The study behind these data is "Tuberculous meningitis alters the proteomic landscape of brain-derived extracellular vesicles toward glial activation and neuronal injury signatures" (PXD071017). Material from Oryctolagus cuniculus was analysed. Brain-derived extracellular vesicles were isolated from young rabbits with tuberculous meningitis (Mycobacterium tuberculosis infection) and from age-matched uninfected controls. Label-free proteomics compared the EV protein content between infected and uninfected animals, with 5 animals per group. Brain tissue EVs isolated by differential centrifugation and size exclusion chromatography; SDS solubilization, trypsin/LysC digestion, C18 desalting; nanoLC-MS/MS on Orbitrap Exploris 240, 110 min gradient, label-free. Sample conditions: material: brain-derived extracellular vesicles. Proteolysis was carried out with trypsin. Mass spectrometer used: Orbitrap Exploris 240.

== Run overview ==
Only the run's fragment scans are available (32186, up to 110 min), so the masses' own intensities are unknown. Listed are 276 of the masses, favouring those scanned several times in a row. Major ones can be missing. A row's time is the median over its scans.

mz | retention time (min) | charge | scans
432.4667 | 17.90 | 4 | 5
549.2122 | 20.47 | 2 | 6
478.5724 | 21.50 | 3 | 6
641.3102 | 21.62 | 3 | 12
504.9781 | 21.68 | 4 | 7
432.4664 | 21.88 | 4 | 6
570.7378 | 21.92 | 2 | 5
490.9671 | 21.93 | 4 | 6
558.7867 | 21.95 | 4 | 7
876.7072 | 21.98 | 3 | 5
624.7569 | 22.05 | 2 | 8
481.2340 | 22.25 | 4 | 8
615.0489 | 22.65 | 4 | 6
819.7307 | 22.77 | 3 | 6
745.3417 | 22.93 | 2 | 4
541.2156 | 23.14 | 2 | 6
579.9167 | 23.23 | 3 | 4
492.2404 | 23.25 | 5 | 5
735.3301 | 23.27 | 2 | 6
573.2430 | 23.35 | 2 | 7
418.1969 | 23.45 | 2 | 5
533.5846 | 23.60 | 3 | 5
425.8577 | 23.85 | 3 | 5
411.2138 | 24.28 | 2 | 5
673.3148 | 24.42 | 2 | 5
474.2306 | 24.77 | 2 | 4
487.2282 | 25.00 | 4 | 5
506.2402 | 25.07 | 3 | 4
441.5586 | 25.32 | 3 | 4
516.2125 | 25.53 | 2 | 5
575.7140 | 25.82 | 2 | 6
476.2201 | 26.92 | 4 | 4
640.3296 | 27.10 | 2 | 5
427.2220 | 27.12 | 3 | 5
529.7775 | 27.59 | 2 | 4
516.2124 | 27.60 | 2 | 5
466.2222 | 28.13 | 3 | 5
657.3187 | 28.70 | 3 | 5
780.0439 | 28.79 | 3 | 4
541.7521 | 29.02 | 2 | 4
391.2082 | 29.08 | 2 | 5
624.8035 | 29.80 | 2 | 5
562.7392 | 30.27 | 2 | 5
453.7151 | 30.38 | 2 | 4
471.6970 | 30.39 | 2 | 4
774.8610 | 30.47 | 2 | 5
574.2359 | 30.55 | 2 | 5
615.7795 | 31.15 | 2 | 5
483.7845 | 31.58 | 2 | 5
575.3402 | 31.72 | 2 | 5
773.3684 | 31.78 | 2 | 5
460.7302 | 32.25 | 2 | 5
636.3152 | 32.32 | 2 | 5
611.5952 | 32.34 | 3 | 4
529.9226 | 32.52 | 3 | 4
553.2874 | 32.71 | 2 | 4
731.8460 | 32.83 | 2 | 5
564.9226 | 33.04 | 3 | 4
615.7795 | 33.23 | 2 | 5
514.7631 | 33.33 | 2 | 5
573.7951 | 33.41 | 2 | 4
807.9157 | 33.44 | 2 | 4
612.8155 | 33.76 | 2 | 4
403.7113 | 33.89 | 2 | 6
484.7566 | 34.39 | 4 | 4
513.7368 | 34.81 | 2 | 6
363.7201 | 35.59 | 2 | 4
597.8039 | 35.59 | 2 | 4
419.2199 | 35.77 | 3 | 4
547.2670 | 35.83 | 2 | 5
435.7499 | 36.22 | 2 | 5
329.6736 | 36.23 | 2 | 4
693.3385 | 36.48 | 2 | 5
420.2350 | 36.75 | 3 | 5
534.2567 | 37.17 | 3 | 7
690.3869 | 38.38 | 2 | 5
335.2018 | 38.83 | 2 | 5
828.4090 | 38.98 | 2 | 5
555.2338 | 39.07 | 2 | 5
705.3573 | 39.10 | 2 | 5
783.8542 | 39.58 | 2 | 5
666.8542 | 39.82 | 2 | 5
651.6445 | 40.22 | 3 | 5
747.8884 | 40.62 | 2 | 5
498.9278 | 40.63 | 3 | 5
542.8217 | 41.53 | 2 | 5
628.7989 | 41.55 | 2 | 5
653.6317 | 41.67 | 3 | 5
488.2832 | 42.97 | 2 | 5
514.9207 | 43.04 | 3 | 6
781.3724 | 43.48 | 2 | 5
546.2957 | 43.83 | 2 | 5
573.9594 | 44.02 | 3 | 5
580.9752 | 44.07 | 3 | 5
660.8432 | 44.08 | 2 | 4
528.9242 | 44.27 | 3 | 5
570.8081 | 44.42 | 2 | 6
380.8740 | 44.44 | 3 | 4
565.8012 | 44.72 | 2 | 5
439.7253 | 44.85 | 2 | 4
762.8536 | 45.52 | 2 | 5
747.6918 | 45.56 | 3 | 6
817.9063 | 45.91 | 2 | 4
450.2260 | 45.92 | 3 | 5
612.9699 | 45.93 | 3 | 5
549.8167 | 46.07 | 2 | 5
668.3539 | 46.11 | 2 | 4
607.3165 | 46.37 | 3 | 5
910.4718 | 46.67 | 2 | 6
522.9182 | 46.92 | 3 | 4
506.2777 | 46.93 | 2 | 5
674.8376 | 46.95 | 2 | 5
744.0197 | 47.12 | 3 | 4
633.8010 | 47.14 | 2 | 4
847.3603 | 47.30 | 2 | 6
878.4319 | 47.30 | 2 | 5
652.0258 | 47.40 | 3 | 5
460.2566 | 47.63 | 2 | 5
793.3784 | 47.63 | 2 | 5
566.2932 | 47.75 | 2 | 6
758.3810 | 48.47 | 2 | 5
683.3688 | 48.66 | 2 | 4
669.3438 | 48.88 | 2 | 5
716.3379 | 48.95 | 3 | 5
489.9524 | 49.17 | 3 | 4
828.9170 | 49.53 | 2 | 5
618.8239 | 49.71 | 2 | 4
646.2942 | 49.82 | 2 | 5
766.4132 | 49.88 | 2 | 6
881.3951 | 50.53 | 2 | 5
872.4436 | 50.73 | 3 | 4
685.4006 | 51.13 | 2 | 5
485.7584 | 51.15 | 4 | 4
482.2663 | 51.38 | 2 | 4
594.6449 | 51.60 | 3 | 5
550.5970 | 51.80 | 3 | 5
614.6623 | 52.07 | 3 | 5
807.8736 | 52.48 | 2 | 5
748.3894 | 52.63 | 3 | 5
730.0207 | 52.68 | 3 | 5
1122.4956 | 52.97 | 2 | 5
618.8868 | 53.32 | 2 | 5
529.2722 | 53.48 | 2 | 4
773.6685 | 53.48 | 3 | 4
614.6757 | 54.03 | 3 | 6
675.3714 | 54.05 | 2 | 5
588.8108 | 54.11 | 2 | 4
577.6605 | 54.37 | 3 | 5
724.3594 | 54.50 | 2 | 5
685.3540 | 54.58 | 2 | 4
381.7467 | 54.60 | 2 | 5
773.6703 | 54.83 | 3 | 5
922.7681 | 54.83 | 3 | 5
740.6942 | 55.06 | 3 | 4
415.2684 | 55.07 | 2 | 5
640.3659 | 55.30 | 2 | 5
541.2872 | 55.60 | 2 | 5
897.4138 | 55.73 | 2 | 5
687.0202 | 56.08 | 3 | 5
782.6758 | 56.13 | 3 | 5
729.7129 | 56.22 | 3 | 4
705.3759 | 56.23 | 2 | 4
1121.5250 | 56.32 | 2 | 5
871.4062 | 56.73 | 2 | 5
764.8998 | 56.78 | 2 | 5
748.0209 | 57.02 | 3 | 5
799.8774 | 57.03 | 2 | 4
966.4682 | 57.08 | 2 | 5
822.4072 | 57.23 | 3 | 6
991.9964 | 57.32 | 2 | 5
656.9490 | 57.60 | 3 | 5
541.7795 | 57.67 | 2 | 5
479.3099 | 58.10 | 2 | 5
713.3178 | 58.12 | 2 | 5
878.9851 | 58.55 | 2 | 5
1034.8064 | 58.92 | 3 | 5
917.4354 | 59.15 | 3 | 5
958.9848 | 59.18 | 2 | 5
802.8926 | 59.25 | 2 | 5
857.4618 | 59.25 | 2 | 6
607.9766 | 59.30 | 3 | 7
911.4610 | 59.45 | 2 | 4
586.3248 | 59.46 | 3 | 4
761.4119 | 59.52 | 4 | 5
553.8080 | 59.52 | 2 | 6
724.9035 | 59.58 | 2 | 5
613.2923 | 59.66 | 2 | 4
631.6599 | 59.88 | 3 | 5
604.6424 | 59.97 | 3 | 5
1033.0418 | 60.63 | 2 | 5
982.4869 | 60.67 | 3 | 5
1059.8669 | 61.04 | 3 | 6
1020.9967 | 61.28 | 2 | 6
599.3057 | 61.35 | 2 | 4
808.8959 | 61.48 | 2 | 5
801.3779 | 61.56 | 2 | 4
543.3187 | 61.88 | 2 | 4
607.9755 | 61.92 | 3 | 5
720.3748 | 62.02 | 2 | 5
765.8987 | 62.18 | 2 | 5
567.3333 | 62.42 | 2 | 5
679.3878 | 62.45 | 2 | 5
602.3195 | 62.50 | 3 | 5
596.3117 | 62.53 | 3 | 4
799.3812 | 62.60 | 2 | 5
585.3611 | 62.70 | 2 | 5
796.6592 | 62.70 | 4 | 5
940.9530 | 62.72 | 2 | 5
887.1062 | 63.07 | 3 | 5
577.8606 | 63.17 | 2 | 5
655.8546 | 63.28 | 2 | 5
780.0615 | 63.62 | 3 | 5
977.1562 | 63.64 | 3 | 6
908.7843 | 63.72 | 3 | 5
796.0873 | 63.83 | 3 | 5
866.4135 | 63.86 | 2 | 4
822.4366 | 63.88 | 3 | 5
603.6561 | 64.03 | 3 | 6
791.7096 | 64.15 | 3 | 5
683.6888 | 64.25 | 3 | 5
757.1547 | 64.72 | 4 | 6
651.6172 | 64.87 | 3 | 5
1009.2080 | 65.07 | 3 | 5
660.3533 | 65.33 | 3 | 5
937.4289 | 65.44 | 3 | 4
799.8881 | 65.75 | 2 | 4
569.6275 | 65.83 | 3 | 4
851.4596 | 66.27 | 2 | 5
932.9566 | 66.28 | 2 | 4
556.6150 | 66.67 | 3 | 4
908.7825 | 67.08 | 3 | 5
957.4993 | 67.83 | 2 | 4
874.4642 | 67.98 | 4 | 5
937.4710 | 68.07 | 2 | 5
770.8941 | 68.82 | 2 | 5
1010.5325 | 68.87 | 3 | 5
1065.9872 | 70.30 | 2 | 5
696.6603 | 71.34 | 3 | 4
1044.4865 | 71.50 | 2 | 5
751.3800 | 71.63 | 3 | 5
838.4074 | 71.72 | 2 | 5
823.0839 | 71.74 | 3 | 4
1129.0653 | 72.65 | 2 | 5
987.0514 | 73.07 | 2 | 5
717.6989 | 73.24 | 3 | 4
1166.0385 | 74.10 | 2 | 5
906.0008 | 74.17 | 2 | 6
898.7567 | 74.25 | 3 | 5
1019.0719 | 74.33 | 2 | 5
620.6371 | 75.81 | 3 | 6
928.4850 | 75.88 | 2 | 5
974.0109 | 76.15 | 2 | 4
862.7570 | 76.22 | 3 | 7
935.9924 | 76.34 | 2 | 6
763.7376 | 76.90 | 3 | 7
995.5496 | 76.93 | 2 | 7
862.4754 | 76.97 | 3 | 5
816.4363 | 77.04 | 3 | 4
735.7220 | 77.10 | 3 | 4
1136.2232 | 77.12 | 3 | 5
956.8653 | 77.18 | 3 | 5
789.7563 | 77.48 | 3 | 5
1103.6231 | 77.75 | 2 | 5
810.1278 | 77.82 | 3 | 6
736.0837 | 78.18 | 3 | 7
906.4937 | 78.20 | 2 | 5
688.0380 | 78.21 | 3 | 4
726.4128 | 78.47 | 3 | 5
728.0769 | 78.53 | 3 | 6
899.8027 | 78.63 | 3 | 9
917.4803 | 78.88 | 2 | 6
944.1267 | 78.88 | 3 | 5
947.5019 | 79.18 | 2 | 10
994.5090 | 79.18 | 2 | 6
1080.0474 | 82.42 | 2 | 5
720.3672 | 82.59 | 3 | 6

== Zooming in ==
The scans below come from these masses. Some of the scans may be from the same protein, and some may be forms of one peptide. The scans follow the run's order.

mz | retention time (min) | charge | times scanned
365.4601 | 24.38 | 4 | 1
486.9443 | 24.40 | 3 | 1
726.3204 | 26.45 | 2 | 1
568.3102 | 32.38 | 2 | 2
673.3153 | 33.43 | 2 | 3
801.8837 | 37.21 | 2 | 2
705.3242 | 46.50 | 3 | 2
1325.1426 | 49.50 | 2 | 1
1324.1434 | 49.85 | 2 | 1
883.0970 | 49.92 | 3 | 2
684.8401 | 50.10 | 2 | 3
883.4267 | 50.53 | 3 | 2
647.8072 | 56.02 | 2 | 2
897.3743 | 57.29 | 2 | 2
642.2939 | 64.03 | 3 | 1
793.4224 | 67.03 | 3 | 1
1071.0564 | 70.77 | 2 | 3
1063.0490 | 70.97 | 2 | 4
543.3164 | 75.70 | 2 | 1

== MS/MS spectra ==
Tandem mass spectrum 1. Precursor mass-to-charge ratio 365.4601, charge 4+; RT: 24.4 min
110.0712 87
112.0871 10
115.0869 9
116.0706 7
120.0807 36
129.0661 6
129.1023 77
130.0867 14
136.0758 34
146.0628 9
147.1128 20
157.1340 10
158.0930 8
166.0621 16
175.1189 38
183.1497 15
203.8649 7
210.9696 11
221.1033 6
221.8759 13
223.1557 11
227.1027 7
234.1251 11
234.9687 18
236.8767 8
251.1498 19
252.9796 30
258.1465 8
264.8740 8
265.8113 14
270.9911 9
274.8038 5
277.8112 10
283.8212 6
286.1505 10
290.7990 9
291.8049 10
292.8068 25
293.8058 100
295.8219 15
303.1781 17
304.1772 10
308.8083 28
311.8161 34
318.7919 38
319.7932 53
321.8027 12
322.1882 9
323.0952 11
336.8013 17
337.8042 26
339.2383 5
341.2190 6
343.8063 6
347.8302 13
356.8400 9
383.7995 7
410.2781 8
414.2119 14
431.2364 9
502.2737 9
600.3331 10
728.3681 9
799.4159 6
Plausible peptides:
  ALHPLKAPEAQQR	high
Peak labels: {"110.0712": "imm. H", "112.0871": "imm. R-NH3", "157.1340": "a2", "158.0930": "y1-NH3", "175.1189": "y1", "286.1505": "y2-NH3", "303.1781": "y2", "304.1772": "b3-H2O", "322.1882": "b3", "339.2383": "PLK internal", "410.2781": "PLKA internal", "414.2119": "y3-NH3", "431.2364": "y3", "502.2737": "y4", "728.3681": "y6"}

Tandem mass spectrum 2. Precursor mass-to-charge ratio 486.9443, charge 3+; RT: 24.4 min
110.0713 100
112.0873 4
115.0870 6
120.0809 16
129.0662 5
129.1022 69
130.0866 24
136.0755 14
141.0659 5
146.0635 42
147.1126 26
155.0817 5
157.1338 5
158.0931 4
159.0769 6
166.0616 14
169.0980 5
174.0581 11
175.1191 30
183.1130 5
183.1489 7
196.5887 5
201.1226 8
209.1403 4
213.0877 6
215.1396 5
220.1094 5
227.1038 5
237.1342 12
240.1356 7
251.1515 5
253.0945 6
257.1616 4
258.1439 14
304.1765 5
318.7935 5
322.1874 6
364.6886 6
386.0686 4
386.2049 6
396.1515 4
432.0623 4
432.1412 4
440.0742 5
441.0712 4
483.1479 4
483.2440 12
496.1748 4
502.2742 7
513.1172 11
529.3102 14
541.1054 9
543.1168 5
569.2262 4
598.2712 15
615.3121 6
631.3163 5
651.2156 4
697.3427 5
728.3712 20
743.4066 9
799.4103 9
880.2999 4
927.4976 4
The same neutral mass as scan 1, in a different charge state and at about the same time. Shared peaks include that scan's b3, y1, y4 and y6.
Plausible peptides:
  ALHPLKAPEAQQR	high
Peak labels: {"110.0713": "imm. H", "112.0873": "imm. R-NH3", "157.1338": "a2", "158.0931": "y1-NH3", "175.1191": "y1", "304.1765": "b3-H2O", "322.1874": "b3", "364.6886": "y6²⁺", "502.2742": "y4", "631.3163": "y5", "728.3712": "y6", "799.4103": "y7", "927.4976": "y8"}

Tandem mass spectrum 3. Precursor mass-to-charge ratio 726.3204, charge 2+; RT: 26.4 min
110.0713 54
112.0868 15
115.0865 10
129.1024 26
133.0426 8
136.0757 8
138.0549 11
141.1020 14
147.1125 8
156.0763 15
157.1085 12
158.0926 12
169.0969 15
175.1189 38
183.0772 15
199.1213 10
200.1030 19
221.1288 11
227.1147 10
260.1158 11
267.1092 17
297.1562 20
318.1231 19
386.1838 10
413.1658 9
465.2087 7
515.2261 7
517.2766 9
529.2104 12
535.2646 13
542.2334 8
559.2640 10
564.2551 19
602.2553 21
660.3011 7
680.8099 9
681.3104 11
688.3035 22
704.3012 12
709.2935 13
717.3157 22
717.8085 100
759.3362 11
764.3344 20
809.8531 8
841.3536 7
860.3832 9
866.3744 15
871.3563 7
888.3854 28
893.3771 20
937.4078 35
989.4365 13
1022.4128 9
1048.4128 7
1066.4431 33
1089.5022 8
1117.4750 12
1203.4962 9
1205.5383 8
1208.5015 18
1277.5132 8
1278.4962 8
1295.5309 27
Plausible peptides:
  RSWEEAETQC[Carbamidomethyl]R	high
Peak labels: {"112.0868": "imm. R-NH3", "133.0426": "imm. C(cam)", "157.1085": "y1-H2O", "158.0926": "y1-NH3", "175.1189": "y1", "227.1147": "b2-NH3", "318.1231": "y2-NH3", "542.2334": "b4-NH3", "559.2640": "b4", "564.2551": "y4", "688.3035": "b5", "717.3157": "precursor-H2O²⁺", "717.8085": "precursor-NH3²⁺", "759.3362": "b6", "764.3344": "y6", "860.3832": "a7", "871.3563": "b7-NH3", "888.3854": "b7", "893.3771": "y7", "989.4365": "b8", "1022.4128": "y8", "1117.4750": "b9", "1208.5015": "y9", "1277.5132": "b10", "1278.4962": "y10-NH3", "1295.5309": "y10"}

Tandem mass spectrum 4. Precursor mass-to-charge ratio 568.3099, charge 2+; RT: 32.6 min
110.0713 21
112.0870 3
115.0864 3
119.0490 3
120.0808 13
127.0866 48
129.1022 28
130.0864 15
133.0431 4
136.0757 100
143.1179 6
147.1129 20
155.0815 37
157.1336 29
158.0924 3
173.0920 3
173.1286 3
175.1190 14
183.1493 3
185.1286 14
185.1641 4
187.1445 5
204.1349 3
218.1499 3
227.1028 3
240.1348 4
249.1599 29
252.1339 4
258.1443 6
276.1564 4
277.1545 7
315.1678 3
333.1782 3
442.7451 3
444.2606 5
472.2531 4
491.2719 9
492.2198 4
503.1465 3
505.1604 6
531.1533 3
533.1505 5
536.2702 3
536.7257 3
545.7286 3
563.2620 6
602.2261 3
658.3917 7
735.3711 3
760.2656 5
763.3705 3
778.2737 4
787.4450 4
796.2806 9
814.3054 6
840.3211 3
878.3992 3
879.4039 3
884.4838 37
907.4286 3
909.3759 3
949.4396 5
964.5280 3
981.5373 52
Plausible peptides:
  GPPPETLPTAR	high
Peak labels: {"112.0870": "imm. R-NH3", "127.0866": "a2", "155.0815": "b2", "158.0924": "y1-NH3", "175.1190": "y1", "252.1339": "b3", "442.7451": "y8²⁺", "444.2606": "y4", "491.2719": "y9²⁺", "658.3917": "y6", "884.4838": "y8", "981.5373": "y9"}

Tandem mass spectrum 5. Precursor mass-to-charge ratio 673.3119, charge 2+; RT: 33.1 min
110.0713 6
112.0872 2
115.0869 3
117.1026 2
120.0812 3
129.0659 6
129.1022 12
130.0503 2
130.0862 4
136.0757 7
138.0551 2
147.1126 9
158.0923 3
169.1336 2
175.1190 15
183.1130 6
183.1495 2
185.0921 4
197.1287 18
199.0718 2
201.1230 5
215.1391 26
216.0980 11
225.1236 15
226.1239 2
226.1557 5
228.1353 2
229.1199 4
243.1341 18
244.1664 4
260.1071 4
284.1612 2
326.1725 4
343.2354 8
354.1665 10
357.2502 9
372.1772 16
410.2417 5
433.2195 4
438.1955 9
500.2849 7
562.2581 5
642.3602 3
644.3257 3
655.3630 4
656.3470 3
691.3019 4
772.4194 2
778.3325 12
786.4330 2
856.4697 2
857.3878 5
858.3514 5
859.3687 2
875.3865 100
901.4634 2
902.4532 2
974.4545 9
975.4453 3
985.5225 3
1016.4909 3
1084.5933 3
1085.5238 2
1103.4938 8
Plausible peptides:
  ELEVPSEENSGR	high
Peak labels: {"112.0872": "imm. R-NH3", "158.0923": "y1-NH3", "169.1336": "VP-CO internal", "175.1190": "y1", "185.0921": "PS internal", "197.1287": "VP internal", "201.1230": "EV-CO internal", "215.1391": "a2", "225.1236": "b2-H2O", "229.1199": "EV internal", "243.1341": "b2", "284.1612": "VPS internal", "326.1725": "EVP internal", "354.1665": "b3-H2O", "372.1772": "b3", "433.2195": "y4", "438.1955": "y8²⁺", "562.2581": "y5", "691.3019": "y6", "778.3325": "y7", "858.3514": "y8-NH3", "875.3865": "y8", "974.4545": "y9", "1103.4938": "y10"}

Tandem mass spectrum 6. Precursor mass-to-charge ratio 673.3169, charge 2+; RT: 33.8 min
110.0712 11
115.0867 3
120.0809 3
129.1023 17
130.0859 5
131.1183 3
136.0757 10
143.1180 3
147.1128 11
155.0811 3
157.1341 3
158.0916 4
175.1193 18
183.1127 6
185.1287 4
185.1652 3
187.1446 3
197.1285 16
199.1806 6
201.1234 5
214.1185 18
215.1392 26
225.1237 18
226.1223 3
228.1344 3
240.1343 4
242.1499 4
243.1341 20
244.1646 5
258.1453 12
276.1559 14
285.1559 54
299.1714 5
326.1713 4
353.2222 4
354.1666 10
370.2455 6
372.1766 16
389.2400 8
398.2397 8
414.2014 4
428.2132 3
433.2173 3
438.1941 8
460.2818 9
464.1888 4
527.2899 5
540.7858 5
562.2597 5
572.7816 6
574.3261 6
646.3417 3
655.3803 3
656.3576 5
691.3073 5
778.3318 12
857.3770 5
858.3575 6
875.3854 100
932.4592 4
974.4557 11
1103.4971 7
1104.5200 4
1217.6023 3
The same precursor as scan 5. Shared peaks include that scan's y4, y5, y6, y7, y8, y8²⁺, y9 and y10.
Plausible peptides:
  ELEVPSEENSGR	high
Peak labels: {"158.0916": "y1-NH3", "175.1193": "y1", "197.1285": "VP internal", "215.1392": "a2", "225.1237": "b2-H2O", "243.1341": "b2", "326.1713": "EVP internal", "354.1666": "b3-H2O", "372.1766": "b3", "433.2173": "y4", "438.1941": "y8²⁺", "562.2597": "y5", "691.3073": "y6", "778.3318": "y7", "857.3770": "y8-H2O", "858.3575": "y8-NH3", "875.3854": "y8", "974.4557": "y9", "1103.4971": "y10"}

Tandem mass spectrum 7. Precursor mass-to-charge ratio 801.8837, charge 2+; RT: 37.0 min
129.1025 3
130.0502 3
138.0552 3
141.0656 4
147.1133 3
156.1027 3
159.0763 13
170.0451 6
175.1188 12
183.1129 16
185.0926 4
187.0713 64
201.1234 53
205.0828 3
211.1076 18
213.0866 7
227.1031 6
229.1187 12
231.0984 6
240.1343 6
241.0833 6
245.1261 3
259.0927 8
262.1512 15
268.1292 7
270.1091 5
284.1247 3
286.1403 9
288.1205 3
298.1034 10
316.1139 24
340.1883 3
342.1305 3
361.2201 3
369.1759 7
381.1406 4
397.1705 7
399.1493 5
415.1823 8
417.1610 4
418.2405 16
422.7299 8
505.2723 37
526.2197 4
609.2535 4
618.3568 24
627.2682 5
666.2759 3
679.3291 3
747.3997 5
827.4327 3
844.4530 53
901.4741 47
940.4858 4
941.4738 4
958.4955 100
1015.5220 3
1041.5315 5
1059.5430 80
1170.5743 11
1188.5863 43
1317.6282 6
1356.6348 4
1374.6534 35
Plausible peptides:
  EVGEETGGPELSGVSR	high
Peak labels: {"141.0656": "TG-H2O internal", "159.0763": "TG internal", "175.1188": "y1", "187.0713": "GE internal", "201.1234": "a2", "211.1076": "b2-H2O", "213.0866": "ET-H2O internal", "227.1031": "PE internal", "229.1187": "b2", "231.0984": "ET internal", "241.0833": "EE-H2O internal", "245.1261": "y2-NH3", "259.0927": "EE internal", "262.1512": "y2", "268.1292": "b3-H2O", "270.1091": "ETG-H2O internal", "284.1247": "GPE internal", "286.1403": "b3", "288.1205": "ETG internal", "298.1034": "GEE-H2O internal", "316.1139": "GEE internal", "340.1883": "PEL internal", "361.2201": "y3", "397.1705": "b4-H2O", "415.1823": "b4", "417.1610": "GEET internal", "418.2405": "y4", "422.7299": "y8²⁺", "505.2723": "y5", "526.2197": "b5-H2O", "618.3568": "y6", "627.2682": "b6-H2O", "747.3997": "y7", "827.4327": "y8-NH3", "844.4530": "y8", "901.4741": "y9", "940.4858": "y10-H2O", "941.4738": "y10-NH3", "958.4955": "y10", "1041.5315": "y11-H2O", "1059.5430": "y11", "1170.5743": "y12-H2O", "1188.5863": "y12", "1317.6282": "y13", "1356.6348": "y14-H2O", "1374.6534": "y14"}

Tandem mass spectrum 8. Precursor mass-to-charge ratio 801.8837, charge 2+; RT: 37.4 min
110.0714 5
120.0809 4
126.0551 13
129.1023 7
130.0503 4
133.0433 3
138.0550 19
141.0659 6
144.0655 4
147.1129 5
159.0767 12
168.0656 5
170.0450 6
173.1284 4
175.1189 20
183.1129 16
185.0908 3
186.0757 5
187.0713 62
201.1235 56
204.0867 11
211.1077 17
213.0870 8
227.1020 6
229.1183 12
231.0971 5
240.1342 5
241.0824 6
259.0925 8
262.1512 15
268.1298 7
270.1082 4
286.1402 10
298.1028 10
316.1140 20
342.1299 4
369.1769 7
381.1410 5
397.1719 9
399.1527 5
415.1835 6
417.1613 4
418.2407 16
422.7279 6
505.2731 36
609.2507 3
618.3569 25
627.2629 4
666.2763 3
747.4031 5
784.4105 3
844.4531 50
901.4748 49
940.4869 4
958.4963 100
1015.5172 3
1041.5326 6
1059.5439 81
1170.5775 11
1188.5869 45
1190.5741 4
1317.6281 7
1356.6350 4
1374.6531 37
Same precursor as scan 7 and at about the same time. The peaks in common include that scan's y8, y8²⁺, y9, y10, y11, y12, y13 and y14.
Plausible peptides:
  EVGEETGGPELSGVSR	high
Peak labels: {"141.0659": "TG-H2O internal", "159.0767": "TG internal", "175.1189": "y1", "187.0713": "GE internal", "201.1235": "a2", "211.1077": "b2-H2O", "213.0870": "ET-H2O internal", "227.1020": "PE internal", "229.1183": "b2", "231.0971": "ET internal", "241.0824": "EE-H2O internal", "259.0925": "EE internal", "262.1512": "y2", "268.1298": "b3-H2O", "286.1402": "b3", "298.1028": "GEE-H2O internal", "316.1140": "GEE internal", "397.1719": "b4-H2O", "415.1835": "b4", "417.1613": "GEET internal", "418.2407": "y4", "422.7279": "y8²⁺", "505.2731": "y5", "618.3569": "y6", "627.2629": "b6-H2O", "747.4031": "y7", "844.4531": "y8", "901.4748": "y9", "940.4869": "y10-H2O", "958.4963": "y10", "1041.5326": "y11-H2O", "1059.5439": "y11", "1170.5775": "y12-H2O", "1188.5869": "y12", "1317.6281": "y13", "1356.6350": "y14-H2O", "1374.6531": "y14"}

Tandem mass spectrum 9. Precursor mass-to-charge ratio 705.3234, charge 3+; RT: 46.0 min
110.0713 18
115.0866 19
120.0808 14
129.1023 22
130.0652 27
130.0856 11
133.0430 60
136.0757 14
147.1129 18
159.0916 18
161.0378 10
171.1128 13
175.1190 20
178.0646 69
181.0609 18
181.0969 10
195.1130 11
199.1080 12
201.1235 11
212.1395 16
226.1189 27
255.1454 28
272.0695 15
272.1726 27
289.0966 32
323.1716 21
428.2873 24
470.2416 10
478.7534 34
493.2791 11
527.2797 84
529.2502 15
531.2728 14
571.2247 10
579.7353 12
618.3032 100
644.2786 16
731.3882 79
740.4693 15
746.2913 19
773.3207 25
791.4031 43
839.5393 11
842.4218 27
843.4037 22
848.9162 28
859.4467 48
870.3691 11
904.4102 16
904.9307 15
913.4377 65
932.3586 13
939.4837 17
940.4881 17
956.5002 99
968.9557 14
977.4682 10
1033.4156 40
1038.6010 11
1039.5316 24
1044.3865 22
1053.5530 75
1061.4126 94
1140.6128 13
Plausible peptides:
  C[Carbamidomethyl]QEDGRWEPPQISC[Carbamidomethyl]VPR	high
Peak labels: {"133.0430": "a1", "159.0916": "imm. W", "175.1190": "y1", "195.1130": "PP internal", "201.1235": "IS internal", "226.1189": "PQ internal", "255.1454": "y2-NH3", "272.0695": "b2-NH3", "272.1726": "y2", "289.0966": "b2", "323.1716": "PPQ internal", "470.2416": "y8-NH3²⁺", "478.7534": "y8²⁺", "527.2797": "y9²⁺", "529.2502": "GRWE internal", "531.2728": "y4", "571.2247": "b9-NH3²⁺", "579.7353": "b9²⁺", "618.3032": "y5", "731.3882": "y6", "746.2913": "b6", "791.4031": "y13²⁺", "842.4218": "y7-NH3", "848.9162": "y14²⁺", "859.4467": "y7", "904.9307": "y15-NH3²⁺", "913.4377": "y15²⁺", "956.5002": "y8", "968.9557": "y16-NH3²⁺", "977.4682": "y16²⁺", "1033.4156": "a8", "1044.3865": "b8-NH3", "1053.5530": "y9", "1061.4126": "b8"}

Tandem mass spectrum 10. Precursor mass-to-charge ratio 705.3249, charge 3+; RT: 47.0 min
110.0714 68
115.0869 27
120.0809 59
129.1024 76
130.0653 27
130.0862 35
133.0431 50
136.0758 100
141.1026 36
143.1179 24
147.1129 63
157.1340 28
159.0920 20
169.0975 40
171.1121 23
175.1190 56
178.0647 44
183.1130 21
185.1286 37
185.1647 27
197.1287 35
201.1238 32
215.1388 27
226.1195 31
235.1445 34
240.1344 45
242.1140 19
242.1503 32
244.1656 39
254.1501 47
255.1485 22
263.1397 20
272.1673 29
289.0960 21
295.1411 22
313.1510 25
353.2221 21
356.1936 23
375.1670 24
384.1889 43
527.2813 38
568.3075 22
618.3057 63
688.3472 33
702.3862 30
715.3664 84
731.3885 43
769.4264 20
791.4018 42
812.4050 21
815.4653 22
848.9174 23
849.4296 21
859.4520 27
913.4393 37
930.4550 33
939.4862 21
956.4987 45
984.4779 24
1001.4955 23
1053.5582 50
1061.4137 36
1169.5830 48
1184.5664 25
Same precursor as scan 9. Recurring here: that scan's y6, y7, y8, y9, y9²⁺, y13²⁺, y14²⁺ and y15²⁺.
Plausible peptides:
  C[Carbamidomethyl]QEDGRWEPPQISC[Carbamidomethyl]VPR	high
Peak labels: {"133.0431": "a1", "159.0920": "imm. W", "175.1190": "y1", "255.1485": "y2-NH3", "272.1673": "y2", "289.0960": "b2", "527.2813": "y9²⁺", "618.3057": "y5", "731.3885": "y6", "791.4018": "y13²⁺", "848.9174": "y14²⁺", "859.4520": "y7", "913.4393": "y15²⁺", "939.4862": "y8-NH3", "956.4987": "y8", "1053.5582": "y9", "1061.4137": "b8"}

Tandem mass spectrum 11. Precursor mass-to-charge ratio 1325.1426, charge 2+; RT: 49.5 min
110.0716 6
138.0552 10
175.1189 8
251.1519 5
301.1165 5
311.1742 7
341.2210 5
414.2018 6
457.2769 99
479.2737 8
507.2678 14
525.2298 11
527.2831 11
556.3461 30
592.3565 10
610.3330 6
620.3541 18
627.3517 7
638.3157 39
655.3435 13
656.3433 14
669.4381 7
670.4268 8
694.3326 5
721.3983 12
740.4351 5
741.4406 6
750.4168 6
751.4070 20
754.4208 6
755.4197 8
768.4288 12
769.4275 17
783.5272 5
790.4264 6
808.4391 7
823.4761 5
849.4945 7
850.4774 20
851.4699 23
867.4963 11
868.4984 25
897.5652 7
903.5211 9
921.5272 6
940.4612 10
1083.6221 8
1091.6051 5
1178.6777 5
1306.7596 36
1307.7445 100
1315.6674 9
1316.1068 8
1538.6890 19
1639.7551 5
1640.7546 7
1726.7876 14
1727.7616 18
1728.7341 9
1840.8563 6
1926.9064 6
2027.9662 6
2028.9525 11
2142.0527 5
Plausible peptides:
  LQGAHLTSISTPEEQDFVNNQYR picked at isotope +2	fairly high
Peak labels: {"110.0716": "imm. H", "175.1189": "y1", "479.2737": "a5", "507.2678": "b5", "620.3541": "b6", "694.3326": "y5", "721.3983": "b7", "790.4264": "b8-H2O", "808.4391": "b8", "903.5211": "b9-H2O", "921.5272": "b9", "940.4612": "y7", "1091.6051": "b11-H2O", "1538.6890": "y12", "1639.7551": "y13", "1640.7546": "y13 M+1", "1726.7876": "y14", "1926.9064": "y16", "2027.9662": "y17", "2028.9525": "y17 M+1"}

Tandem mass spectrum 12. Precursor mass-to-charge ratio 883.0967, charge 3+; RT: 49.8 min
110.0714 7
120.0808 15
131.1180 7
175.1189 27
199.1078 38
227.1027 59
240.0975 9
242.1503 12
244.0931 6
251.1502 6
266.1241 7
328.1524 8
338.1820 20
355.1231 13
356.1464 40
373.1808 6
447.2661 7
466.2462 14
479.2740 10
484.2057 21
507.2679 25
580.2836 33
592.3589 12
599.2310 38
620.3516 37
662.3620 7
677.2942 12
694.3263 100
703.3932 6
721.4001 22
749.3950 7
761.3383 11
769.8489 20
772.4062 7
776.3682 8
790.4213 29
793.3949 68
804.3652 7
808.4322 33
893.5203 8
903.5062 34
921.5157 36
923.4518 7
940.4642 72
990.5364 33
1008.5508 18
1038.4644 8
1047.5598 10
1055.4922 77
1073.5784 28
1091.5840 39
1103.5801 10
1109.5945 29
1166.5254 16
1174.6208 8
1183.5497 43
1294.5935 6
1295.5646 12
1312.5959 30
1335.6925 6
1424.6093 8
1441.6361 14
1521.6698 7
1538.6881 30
Plausible peptides:
  LQGAHLTSISTPEEQDFVNNQYR	high
Peak labels: {"110.0714": "imm. H", "120.0808": "imm. F", "175.1189": "y1", "199.1078": "TP internal", "227.1027": "PE internal", "242.1503": "b2", "244.0931": "QD internal", "251.1502": "HL internal", "266.1241": "GAH internal", "328.1524": "TPE internal", "338.1820": "y2", "356.1464": "PEE internal", "466.2462": "y3", "479.2740": "a5", "484.2057": "PEEQ internal", "507.2679": "b5", "580.2836": "y4", "592.3589": "a6", "599.2310": "PEEQD internal", "620.3516": "b6", "677.2942": "y5-NH3", "694.3263": "y5", "703.3932": "b7-H2O", "721.4001": "b7", "761.3383": "y12-NH3²⁺", "769.8489": "y12²⁺", "776.3682": "y6-NH3", "790.4213": "b8-H2O", "793.3949": "y6", "808.4322": "b8", "893.5203": "a9", "903.5062": "b9-H2O", "921.5157": "b9", "940.4642": "y7", "990.5364": "b10-H2O", "1008.5508": "b10", "1038.4644": "y8-NH3", "1055.4922": "y8", "1091.5840": "b11-H2O", "1109.5945": "b11", "1166.5254": "y9-NH3", "1183.5497": "y9", "1294.5935": "y10-H2O", "1295.5646": "y10-NH3", "1312.5959": "y10", "1335.6925": "b13", "1424.6093": "y11-NH3", "1441.6361": "y11", "1521.6698": "y12-NH3", "1538.6881": "y12"}

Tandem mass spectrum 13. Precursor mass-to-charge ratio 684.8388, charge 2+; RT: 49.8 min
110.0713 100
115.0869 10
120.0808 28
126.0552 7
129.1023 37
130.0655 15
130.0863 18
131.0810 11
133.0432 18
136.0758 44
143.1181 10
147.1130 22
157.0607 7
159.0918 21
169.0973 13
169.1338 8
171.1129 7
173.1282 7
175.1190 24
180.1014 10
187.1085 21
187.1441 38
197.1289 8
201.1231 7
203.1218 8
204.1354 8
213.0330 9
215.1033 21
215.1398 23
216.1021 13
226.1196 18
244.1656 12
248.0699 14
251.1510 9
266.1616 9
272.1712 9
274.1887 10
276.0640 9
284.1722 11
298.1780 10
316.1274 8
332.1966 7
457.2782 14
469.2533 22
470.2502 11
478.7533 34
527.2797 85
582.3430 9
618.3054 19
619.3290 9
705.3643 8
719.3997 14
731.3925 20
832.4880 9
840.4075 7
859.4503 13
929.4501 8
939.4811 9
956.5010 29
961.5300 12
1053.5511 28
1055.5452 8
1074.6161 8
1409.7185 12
Against scan 9, the neutral mass is about 745.29 Da lighter. Shared peaks include scan 9's y2, y5, y6, y7, y8, y8²⁺, y9 and y9²⁺. Shifted by that mass: scan 9's b8 to 316.1274 (b2 here).
Plausible peptides:
  WEPPQISC[Carbamidomethyl]VPR	high
Peak labels: {"133.0432": "imm. C(cam)", "159.0918": "imm. W", "175.1190": "y1", "272.1712": "y2", "316.1274": "b2", "478.7533": "y8²⁺", "527.2797": "y9²⁺", "618.3054": "y5", "731.3925": "y6", "859.4503": "y7", "939.4811": "y8-NH3", "956.5010": "y8", "1053.5511": "y9"}

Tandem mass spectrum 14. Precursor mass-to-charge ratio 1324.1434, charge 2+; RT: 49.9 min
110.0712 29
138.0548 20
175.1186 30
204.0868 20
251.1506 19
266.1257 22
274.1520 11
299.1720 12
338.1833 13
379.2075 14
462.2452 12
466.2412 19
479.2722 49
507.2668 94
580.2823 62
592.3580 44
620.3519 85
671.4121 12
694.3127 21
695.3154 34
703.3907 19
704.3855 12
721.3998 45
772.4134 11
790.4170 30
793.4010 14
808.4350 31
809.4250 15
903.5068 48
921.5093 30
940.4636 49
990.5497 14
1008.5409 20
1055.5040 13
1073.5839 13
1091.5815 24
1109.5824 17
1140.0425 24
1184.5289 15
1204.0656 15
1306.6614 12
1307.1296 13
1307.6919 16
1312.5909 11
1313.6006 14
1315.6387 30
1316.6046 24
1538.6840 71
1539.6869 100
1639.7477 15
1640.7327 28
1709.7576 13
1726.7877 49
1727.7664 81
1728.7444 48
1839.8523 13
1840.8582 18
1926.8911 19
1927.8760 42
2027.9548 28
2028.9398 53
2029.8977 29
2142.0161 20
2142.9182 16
Same neutral mass as scan 12, in a different charge state and at about the same time. Recurring here: that scan's y2, y3, y4, y6, y7, y8, y10 and y12.
Plausible peptides:
  LQGAHLTSISTPEEQDFVNNQYR	high
Peak labels: {"110.0712": "imm. H", "175.1186": "y1", "251.1506": "HL internal", "266.1257": "GAH internal", "299.1720": "b3", "338.1833": "y2", "379.2075": "GAHL internal", "466.2412": "y3", "479.2722": "a5", "507.2668": "b5", "580.2823": "y4", "592.3580": "a6", "620.3519": "b6", "703.3907": "b7-H2O", "704.3855": "b7-NH3", "721.3998": "b7", "790.4170": "b8-H2O", "793.4010": "y6", "808.4350": "b8", "903.5068": "b9-H2O", "921.5093": "b9", "940.4636": "y7", "990.5497": "b10-H2O", "1008.5409": "b10", "1055.5040": "y8", "1091.5815": "b11-H2O", "1109.5824": "b11", "1312.5909": "y10", "1313.6006": "y10 M+1", "1315.6387": "precursor-NH3²⁺", "1538.6840": "y12", "1539.6869": "y12 M+1", "1639.7477": "y13", "1709.7576": "y14-NH3", "1726.7877": "y14", "1839.8523": "y15", "1840.8582": "y15 M+1", "1926.8911": "y16", "2027.9548": "y17"}

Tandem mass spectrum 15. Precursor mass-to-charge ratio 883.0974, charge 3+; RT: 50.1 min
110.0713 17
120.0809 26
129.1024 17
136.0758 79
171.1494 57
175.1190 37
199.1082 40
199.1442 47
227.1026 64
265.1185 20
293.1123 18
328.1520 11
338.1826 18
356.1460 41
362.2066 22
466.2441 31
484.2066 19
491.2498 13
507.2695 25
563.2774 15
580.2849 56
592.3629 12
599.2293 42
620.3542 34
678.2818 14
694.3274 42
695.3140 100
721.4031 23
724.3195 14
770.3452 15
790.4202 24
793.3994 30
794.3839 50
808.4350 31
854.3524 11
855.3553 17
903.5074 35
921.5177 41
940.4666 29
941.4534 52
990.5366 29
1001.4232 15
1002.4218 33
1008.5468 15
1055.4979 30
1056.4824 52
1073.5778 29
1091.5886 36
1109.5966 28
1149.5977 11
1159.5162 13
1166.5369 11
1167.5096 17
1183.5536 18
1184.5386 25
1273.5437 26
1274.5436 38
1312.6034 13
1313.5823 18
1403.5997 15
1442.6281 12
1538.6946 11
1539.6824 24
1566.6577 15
The same neutral mass as scan 14, in a different charge state and at about the same time. The peaks in common include that scan's y2, y3, y4, y6, y7, y8, y10 and y12.
Plausible peptides:
  LQGAHLTSISTPEEQDFVNNQYR	high
Peak labels: {"110.0713": "imm. H", "120.0809": "imm. F", "136.0758": "imm. Y", "175.1190": "y1", "199.1082": "TP internal", "227.1026": "PE internal", "328.1520": "TPE internal", "338.1826": "y2", "356.1460": "PEE internal", "466.2441": "y3", "484.2066": "PEEQ internal", "507.2695": "b5", "580.2849": "y4", "592.3629": "a6", "599.2293": "PEEQD internal", "620.3542": "b6", "694.3274": "y5", "721.4031": "b7", "790.4202": "b8-H2O", "793.3994": "y6", "808.4350": "b8", "903.5074": "b9-H2O", "921.5177": "b9", "940.4666": "y7", "990.5366": "b10-H2O", "1008.5468": "b10", "1055.4979": "y8", "1091.5886": "b11-H2O", "1109.5966": "b11", "1166.5369": "y9-NH3", "1183.5536": "y9", "1312.6034": "y10", "1538.6946": "y12"}

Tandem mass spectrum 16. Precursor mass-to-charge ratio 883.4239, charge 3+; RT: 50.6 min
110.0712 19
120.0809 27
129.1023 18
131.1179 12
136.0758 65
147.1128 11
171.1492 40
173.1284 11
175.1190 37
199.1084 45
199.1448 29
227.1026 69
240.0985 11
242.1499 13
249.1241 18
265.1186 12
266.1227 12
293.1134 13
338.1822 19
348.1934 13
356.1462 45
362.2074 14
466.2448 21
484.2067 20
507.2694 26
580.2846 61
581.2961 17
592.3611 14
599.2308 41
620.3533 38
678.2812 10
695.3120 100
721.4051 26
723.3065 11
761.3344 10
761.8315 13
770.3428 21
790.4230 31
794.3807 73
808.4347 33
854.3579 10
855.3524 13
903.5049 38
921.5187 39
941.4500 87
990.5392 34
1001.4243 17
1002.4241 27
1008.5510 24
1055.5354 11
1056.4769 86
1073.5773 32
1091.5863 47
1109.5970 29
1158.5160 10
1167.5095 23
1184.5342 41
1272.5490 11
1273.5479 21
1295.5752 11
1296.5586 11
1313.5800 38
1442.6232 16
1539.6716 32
Against scan 14, the neutral mass is about 0.98 Da heavier. Shared peaks include scan 14's b8, b9, b10, b11, y1, y2, y3 and y4. Moved by the same mass: scan 14's y6 to 794.3807, y7 to 941.4500, y8 to 1056.4769, y10 to 1313.5800, y12 to 1539.6716.
Plausible peptides:
  LQGAHLTSISTPEEQDFVN[Deamidated]NQYR	fairly high
  LQGAHLTSISTPEEQDFVNN[Deamidated]QYR	very low
The doubt is over which residue is modified.
Peak labels (top candidate): {"110.0712": "imm. H", "120.0809": "imm. F", "136.0758": "imm. Y", "175.1190": "y1", "199.1084": "TP internal", "227.1026": "PE internal", "242.1499": "b2", "338.1822": "y2", "356.1462": "PEE internal", "466.2448": "y3", "484.2067": "PEEQ internal", "507.2694": "b5", "580.2846": "y4", "592.3611": "a6", "599.2308": "PEEQD internal", "620.3533": "b6", "678.2812": "y5-NH3", "695.3120": "y5", "721.4051": "b7", "761.3344": "y12-H2O²⁺", "761.8315": "y12-NH3²⁺", "770.3428": "y12²⁺", "790.4230": "b8-H2O", "794.3807": "y6", "808.4347": "b8", "903.5049": "b9-H2O", "921.5187": "b9", "941.4500": "y7", "990.5392": "b10-H2O", "1008.5510": "b10", "1056.4769": "y8", "1091.5863": "b11-H2O", "1109.5970": "b11", "1167.5095": "y9-NH3", "1184.5342": "y9", "1295.5752": "y10-H2O", "1296.5586": "y10-NH3", "1313.5800": "y10", "1442.6232": "y11", "1539.6716": "y12"}

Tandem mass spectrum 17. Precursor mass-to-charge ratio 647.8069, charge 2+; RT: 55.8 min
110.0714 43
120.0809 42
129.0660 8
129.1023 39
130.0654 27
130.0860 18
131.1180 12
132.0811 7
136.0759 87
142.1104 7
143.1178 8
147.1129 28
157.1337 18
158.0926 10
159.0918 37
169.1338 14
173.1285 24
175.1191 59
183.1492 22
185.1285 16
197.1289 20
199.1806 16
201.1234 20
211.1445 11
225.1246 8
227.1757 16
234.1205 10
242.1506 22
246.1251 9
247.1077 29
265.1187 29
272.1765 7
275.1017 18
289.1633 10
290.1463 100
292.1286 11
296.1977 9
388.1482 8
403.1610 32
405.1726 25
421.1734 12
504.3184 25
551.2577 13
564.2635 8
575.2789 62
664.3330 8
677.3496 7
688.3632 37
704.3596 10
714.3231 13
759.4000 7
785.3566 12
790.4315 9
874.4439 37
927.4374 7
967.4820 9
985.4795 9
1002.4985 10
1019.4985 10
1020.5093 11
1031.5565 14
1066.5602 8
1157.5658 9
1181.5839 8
Plausible peptides:
  EYQWIGLN[Deamidated]DR	high
Peak labels: {"136.0759": "imm. Y", "158.0926": "y1-NH3", "159.0918": "imm. W", "175.1191": "y1", "265.1187": "a2", "275.1017": "b2-H2O", "290.1463": "y2", "292.1286": "YQ internal", "388.1482": "y3-NH3", "403.1610": "b3-H2O", "405.1726": "y3", "421.1734": "b3", "575.2789": "y5", "688.3632": "y6", "874.4439": "y7", "985.4795": "y8-NH3", "1002.4985": "y8"}

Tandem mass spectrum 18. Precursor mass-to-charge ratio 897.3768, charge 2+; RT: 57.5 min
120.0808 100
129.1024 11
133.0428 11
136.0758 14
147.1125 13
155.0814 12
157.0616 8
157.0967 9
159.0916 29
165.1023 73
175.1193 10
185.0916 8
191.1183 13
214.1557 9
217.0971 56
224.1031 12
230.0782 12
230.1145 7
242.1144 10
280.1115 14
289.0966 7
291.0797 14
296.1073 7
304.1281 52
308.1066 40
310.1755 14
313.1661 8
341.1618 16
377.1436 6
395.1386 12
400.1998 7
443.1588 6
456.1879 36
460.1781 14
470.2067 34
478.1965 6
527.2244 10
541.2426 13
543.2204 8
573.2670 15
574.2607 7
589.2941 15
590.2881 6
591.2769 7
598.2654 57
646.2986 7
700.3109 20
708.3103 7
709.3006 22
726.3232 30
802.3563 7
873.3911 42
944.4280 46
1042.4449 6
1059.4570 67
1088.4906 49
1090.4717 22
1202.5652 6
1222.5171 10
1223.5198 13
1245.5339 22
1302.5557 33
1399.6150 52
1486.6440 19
Plausible peptides:
  FC[Carbamidomethyl]SPGWDAFQGAC[Carbamidomethyl]YK	high
Peak labels: {"120.0808": "imm. F", "129.1024": "y1-H2O", "133.0428": "imm. C(cam)", "136.0758": "imm. Y", "147.1125": "y1", "155.0814": "PG internal", "157.0967": "SP-CO internal", "159.0916": "imm. W", "185.0916": "SP internal", "224.1031": "SPG-H2O internal", "242.1144": "SPG internal", "280.1115": "a2", "289.0966": "GAC[Carbamidomethyl] internal", "308.1066": "b2", "310.1755": "y2", "341.1618": "PGW internal", "395.1386": "b3", "456.1879": "PGWD internal", "470.2067": "y3", "527.2244": "PGWDA internal", "541.2426": "y4", "598.2654": "y5", "700.3109": "y12²⁺", "709.3006": "y6-NH3", "726.3232": "y6", "873.3911": "y7", "944.4280": "y8", "1059.4570": "y9", "1245.5339": "y10", "1302.5557": "y11", "1399.6150": "y12", "1486.6440": "y13"}

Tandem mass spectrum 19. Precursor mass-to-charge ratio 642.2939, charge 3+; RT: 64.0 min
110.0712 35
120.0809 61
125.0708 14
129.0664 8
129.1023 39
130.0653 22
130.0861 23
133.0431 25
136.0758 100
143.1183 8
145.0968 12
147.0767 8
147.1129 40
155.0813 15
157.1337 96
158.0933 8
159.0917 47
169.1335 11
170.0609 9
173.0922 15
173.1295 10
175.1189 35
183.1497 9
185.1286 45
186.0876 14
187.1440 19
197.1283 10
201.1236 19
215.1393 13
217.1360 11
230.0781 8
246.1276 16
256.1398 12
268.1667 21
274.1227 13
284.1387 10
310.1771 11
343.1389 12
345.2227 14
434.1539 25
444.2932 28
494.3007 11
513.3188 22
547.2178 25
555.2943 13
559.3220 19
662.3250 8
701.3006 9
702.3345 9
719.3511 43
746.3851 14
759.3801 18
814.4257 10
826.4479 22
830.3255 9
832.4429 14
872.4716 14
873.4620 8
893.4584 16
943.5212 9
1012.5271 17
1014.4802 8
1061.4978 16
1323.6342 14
Plausible peptides:
  C[Carbamidomethyl]LC[Carbamidomethyl]LPGYGGDLC[Carbamidomethyl]DVGLR	high
Peak labels: {"133.0431": "a1", "136.0758": "imm. Y", "158.0933": "y1-NH3", "175.1189": "y1", "230.0781": "GGD internal", "246.1276": "a2", "268.1667": "LPG internal", "274.1227": "b2", "345.2227": "y3", "434.1539": "b3", "444.2932": "y4", "547.2178": "PGYGGD internal", "559.3220": "y5", "701.3006": "b6", "702.3345": "y6-NH3", "719.3511": "y6", "814.4257": "y7-H2O", "832.4429": "y7", "1061.4978": "y10"}

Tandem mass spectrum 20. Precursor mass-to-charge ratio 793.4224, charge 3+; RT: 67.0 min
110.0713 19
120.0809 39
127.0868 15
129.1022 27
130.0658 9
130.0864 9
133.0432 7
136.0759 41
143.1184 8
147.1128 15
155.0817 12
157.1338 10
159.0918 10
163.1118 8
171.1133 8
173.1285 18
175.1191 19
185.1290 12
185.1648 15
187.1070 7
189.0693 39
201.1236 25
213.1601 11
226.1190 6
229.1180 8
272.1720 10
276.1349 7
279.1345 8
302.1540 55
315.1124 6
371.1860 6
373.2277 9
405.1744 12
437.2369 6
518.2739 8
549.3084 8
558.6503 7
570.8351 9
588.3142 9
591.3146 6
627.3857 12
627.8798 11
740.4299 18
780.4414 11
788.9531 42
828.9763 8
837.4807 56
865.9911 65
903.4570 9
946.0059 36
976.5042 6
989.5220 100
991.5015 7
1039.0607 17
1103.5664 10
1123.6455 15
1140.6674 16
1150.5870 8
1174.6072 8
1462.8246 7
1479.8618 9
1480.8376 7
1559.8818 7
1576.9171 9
Plausible peptides:
  MGLVSC[Carbamidomethyl]GPPPELPLAQVFGRPR	high
Peak labels: {"120.0809": "imm. F", "127.0868": "GP-CO internal", "133.0432": "imm. C(cam)", "143.1184": "GL-CO internal", "155.0817": "GP internal", "157.1338": "LA-CO internal", "171.1133": "GL internal", "175.1191": "y1", "185.1290": "LA internal", "185.1648": "LV-CO internal", "187.1070": "VS internal", "189.0693": "b2", "213.1601": "LV internal", "272.1720": "y2", "302.1540": "b3", "315.1124": "C[Carbamidomethyl]GP internal", "570.8351": "y10²⁺", "627.3857": "y11²⁺", "740.4299": "y13²⁺", "780.4414": "y14-NH3²⁺", "788.9531": "y14²⁺", "837.4807": "y15²⁺", "865.9911": "y16²⁺", "946.0059": "y17²⁺", "989.5220": "y18²⁺", "1039.0607": "y19²⁺", "1123.6455": "y10-NH3", "1140.6674": "y10", "1462.8246": "y13-NH3", "1479.8618": "y13", "1559.8818": "y14-NH3"}

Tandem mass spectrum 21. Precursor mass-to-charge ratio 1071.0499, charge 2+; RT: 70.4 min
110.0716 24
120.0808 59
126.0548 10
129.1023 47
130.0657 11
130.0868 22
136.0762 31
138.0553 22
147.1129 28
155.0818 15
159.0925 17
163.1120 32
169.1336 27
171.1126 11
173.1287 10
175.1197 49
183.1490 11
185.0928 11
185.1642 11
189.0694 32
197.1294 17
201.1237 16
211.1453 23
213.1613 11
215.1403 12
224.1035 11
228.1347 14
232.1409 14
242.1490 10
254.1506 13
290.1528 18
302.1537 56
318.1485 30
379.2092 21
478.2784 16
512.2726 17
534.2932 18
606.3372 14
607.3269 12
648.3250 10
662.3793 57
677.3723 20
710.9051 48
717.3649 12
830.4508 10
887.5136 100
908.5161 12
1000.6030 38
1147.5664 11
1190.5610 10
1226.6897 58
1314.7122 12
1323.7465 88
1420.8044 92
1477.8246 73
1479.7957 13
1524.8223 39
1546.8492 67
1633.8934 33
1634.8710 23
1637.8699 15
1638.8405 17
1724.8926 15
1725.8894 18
Plausible peptides:
  M[Oxidation]GLVSC[Carbamidomethyl]GPPPELPLAQVFGR	high
Peak labels: {"120.0808": "imm. F", "155.0818": "GP internal", "171.1126": "GL internal", "175.1197": "y1", "183.1490": "LP-CO internal", "185.1642": "LV-CO internal", "211.1453": "LP internal", "213.1613": "LV internal", "228.1347": "QV internal", "232.1409": "y2", "254.1506": "b3-CH4SO", "290.1528": "a3", "318.1485": "b3", "379.2092": "y3", "478.2784": "y4", "534.2932": "PPPEL internal", "606.3372": "y5", "662.3793": "y12²⁺", "677.3723": "y6", "710.9051": "y13²⁺", "887.5136": "y8", "1000.6030": "y9", "1226.6897": "y11", "1323.7465": "y12", "1420.8044": "y13", "1477.8246": "y14", "1637.8699": "y15", "1724.8926": "y16", "1725.8894": "y16 M+1"}

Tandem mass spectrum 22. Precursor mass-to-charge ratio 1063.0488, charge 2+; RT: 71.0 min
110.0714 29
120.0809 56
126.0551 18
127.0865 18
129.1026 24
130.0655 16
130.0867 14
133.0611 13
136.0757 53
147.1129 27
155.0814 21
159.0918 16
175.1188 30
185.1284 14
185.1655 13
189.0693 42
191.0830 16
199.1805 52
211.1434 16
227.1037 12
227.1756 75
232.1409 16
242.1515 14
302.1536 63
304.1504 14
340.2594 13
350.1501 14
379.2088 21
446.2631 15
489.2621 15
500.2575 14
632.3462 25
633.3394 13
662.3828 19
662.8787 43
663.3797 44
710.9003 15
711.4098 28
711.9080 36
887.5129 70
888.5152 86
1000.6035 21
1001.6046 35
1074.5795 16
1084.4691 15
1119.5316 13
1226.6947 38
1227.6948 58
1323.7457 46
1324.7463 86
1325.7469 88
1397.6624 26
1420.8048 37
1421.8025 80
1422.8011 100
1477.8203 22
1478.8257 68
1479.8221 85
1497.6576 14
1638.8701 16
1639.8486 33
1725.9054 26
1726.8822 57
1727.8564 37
Compared with scan 21, the neutral mass is about 16.00 Da lighter. Shared peaks include scan 21's y8, y9, y11, y12, y12²⁺, y13, y13²⁺ and y14. Shifted by that mass: scan 21's b3 to 302.1536.
Plausible peptides:
  MGLVSC[Carbamidomethyl]GPPPELPLAQVFGR	high
Peak labels: {"120.0809": "imm. F", "175.1188": "y1", "189.0693": "b2", "232.1409": "y2", "302.1536": "b3", "379.2088": "y3", "662.3828": "y12²⁺", "710.9003": "y13²⁺", "887.5129": "y8", "1000.6035": "y9", "1226.6947": "y11", "1227.6948": "y11 M+1", "1323.7457": "y12", "1420.8048": "y13", "1477.8203": "y14"}

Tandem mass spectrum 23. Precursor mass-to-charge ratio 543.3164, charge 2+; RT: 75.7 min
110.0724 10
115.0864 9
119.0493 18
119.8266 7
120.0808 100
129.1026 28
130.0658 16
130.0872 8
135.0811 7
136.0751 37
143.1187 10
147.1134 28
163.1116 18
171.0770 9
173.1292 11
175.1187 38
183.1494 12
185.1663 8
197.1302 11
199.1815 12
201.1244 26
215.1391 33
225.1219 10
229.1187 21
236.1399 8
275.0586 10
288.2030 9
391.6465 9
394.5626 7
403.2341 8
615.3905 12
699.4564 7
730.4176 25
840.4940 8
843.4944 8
Plausible peptides: no reliable match

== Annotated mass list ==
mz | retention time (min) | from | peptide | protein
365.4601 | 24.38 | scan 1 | ALHPLKAPEAQQR | BCAN
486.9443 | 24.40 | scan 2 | ALHPLKAPEAQQR | BCAN
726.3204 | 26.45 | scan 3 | RSWEEAETQC[Carbamidomethyl]R | BCAN
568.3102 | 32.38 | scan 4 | GPPPETLPTAR | BCAN
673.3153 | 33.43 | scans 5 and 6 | ELEVPSEENSGR | BCAN
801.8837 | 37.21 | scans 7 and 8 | EVGEETGGPELSGVSR | BCAN
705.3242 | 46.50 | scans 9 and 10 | C[Carbamidomethyl]QEDGRWEPPQISC[Carbamidomethyl]VPR | BCAN
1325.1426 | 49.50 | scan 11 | LQGAHLTSISTPEEQDFVNNQYR picked at isotope +2 | BCAN
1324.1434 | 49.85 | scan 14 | LQGAHLTSISTPEEQDFVNNQYR | BCAN
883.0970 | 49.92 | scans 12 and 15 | LQGAHLTSISTPEEQDFVNNQYR | BCAN
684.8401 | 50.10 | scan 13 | WEPPQISC[Carbamidomethyl]VPR | BCAN
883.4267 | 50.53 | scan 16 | LQGAHLTSISTPEEQDFVN[Deamidated]NQYR (site uncertain) | BCAN
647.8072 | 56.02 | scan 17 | EYQWIGLN[Deamidated]DR | BCAN
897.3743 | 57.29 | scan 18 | FC[Carbamidomethyl]SPGWDAFQGAC[Carbamidomethyl]YK | BCAN
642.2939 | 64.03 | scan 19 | C[Carbamidomethyl]LC[Carbamidomethyl]LPGYGGDLC[Carbamidomethyl]DVGLR | BCAN
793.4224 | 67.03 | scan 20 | MGLVSC[Carbamidomethyl]GPPPELPLAQVFGRPR | BCAN
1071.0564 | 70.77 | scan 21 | M[Oxidation]GLVSC[Carbamidomethyl]GPPPELPLAQVFGR | BCAN
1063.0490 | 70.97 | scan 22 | MGLVSC[Carbamidomethyl]GPPPELPLAQVFGR | BCAN
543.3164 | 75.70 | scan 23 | unlabelled | -

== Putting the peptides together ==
- Scans 1, 2, 3, 4, 5, 6, 7, 8, 9, 10, 11, 12, 13, 14, 15, 16, 17, 18, 19, 20, 21 and 22: 13 peptides of Brevican (BCAN, G1U8W5). These scans cover residues 362-372, 389-404, 431-442, 495-526, 532-575, 635-656, 683-699 and 704-716 of its 736 residues.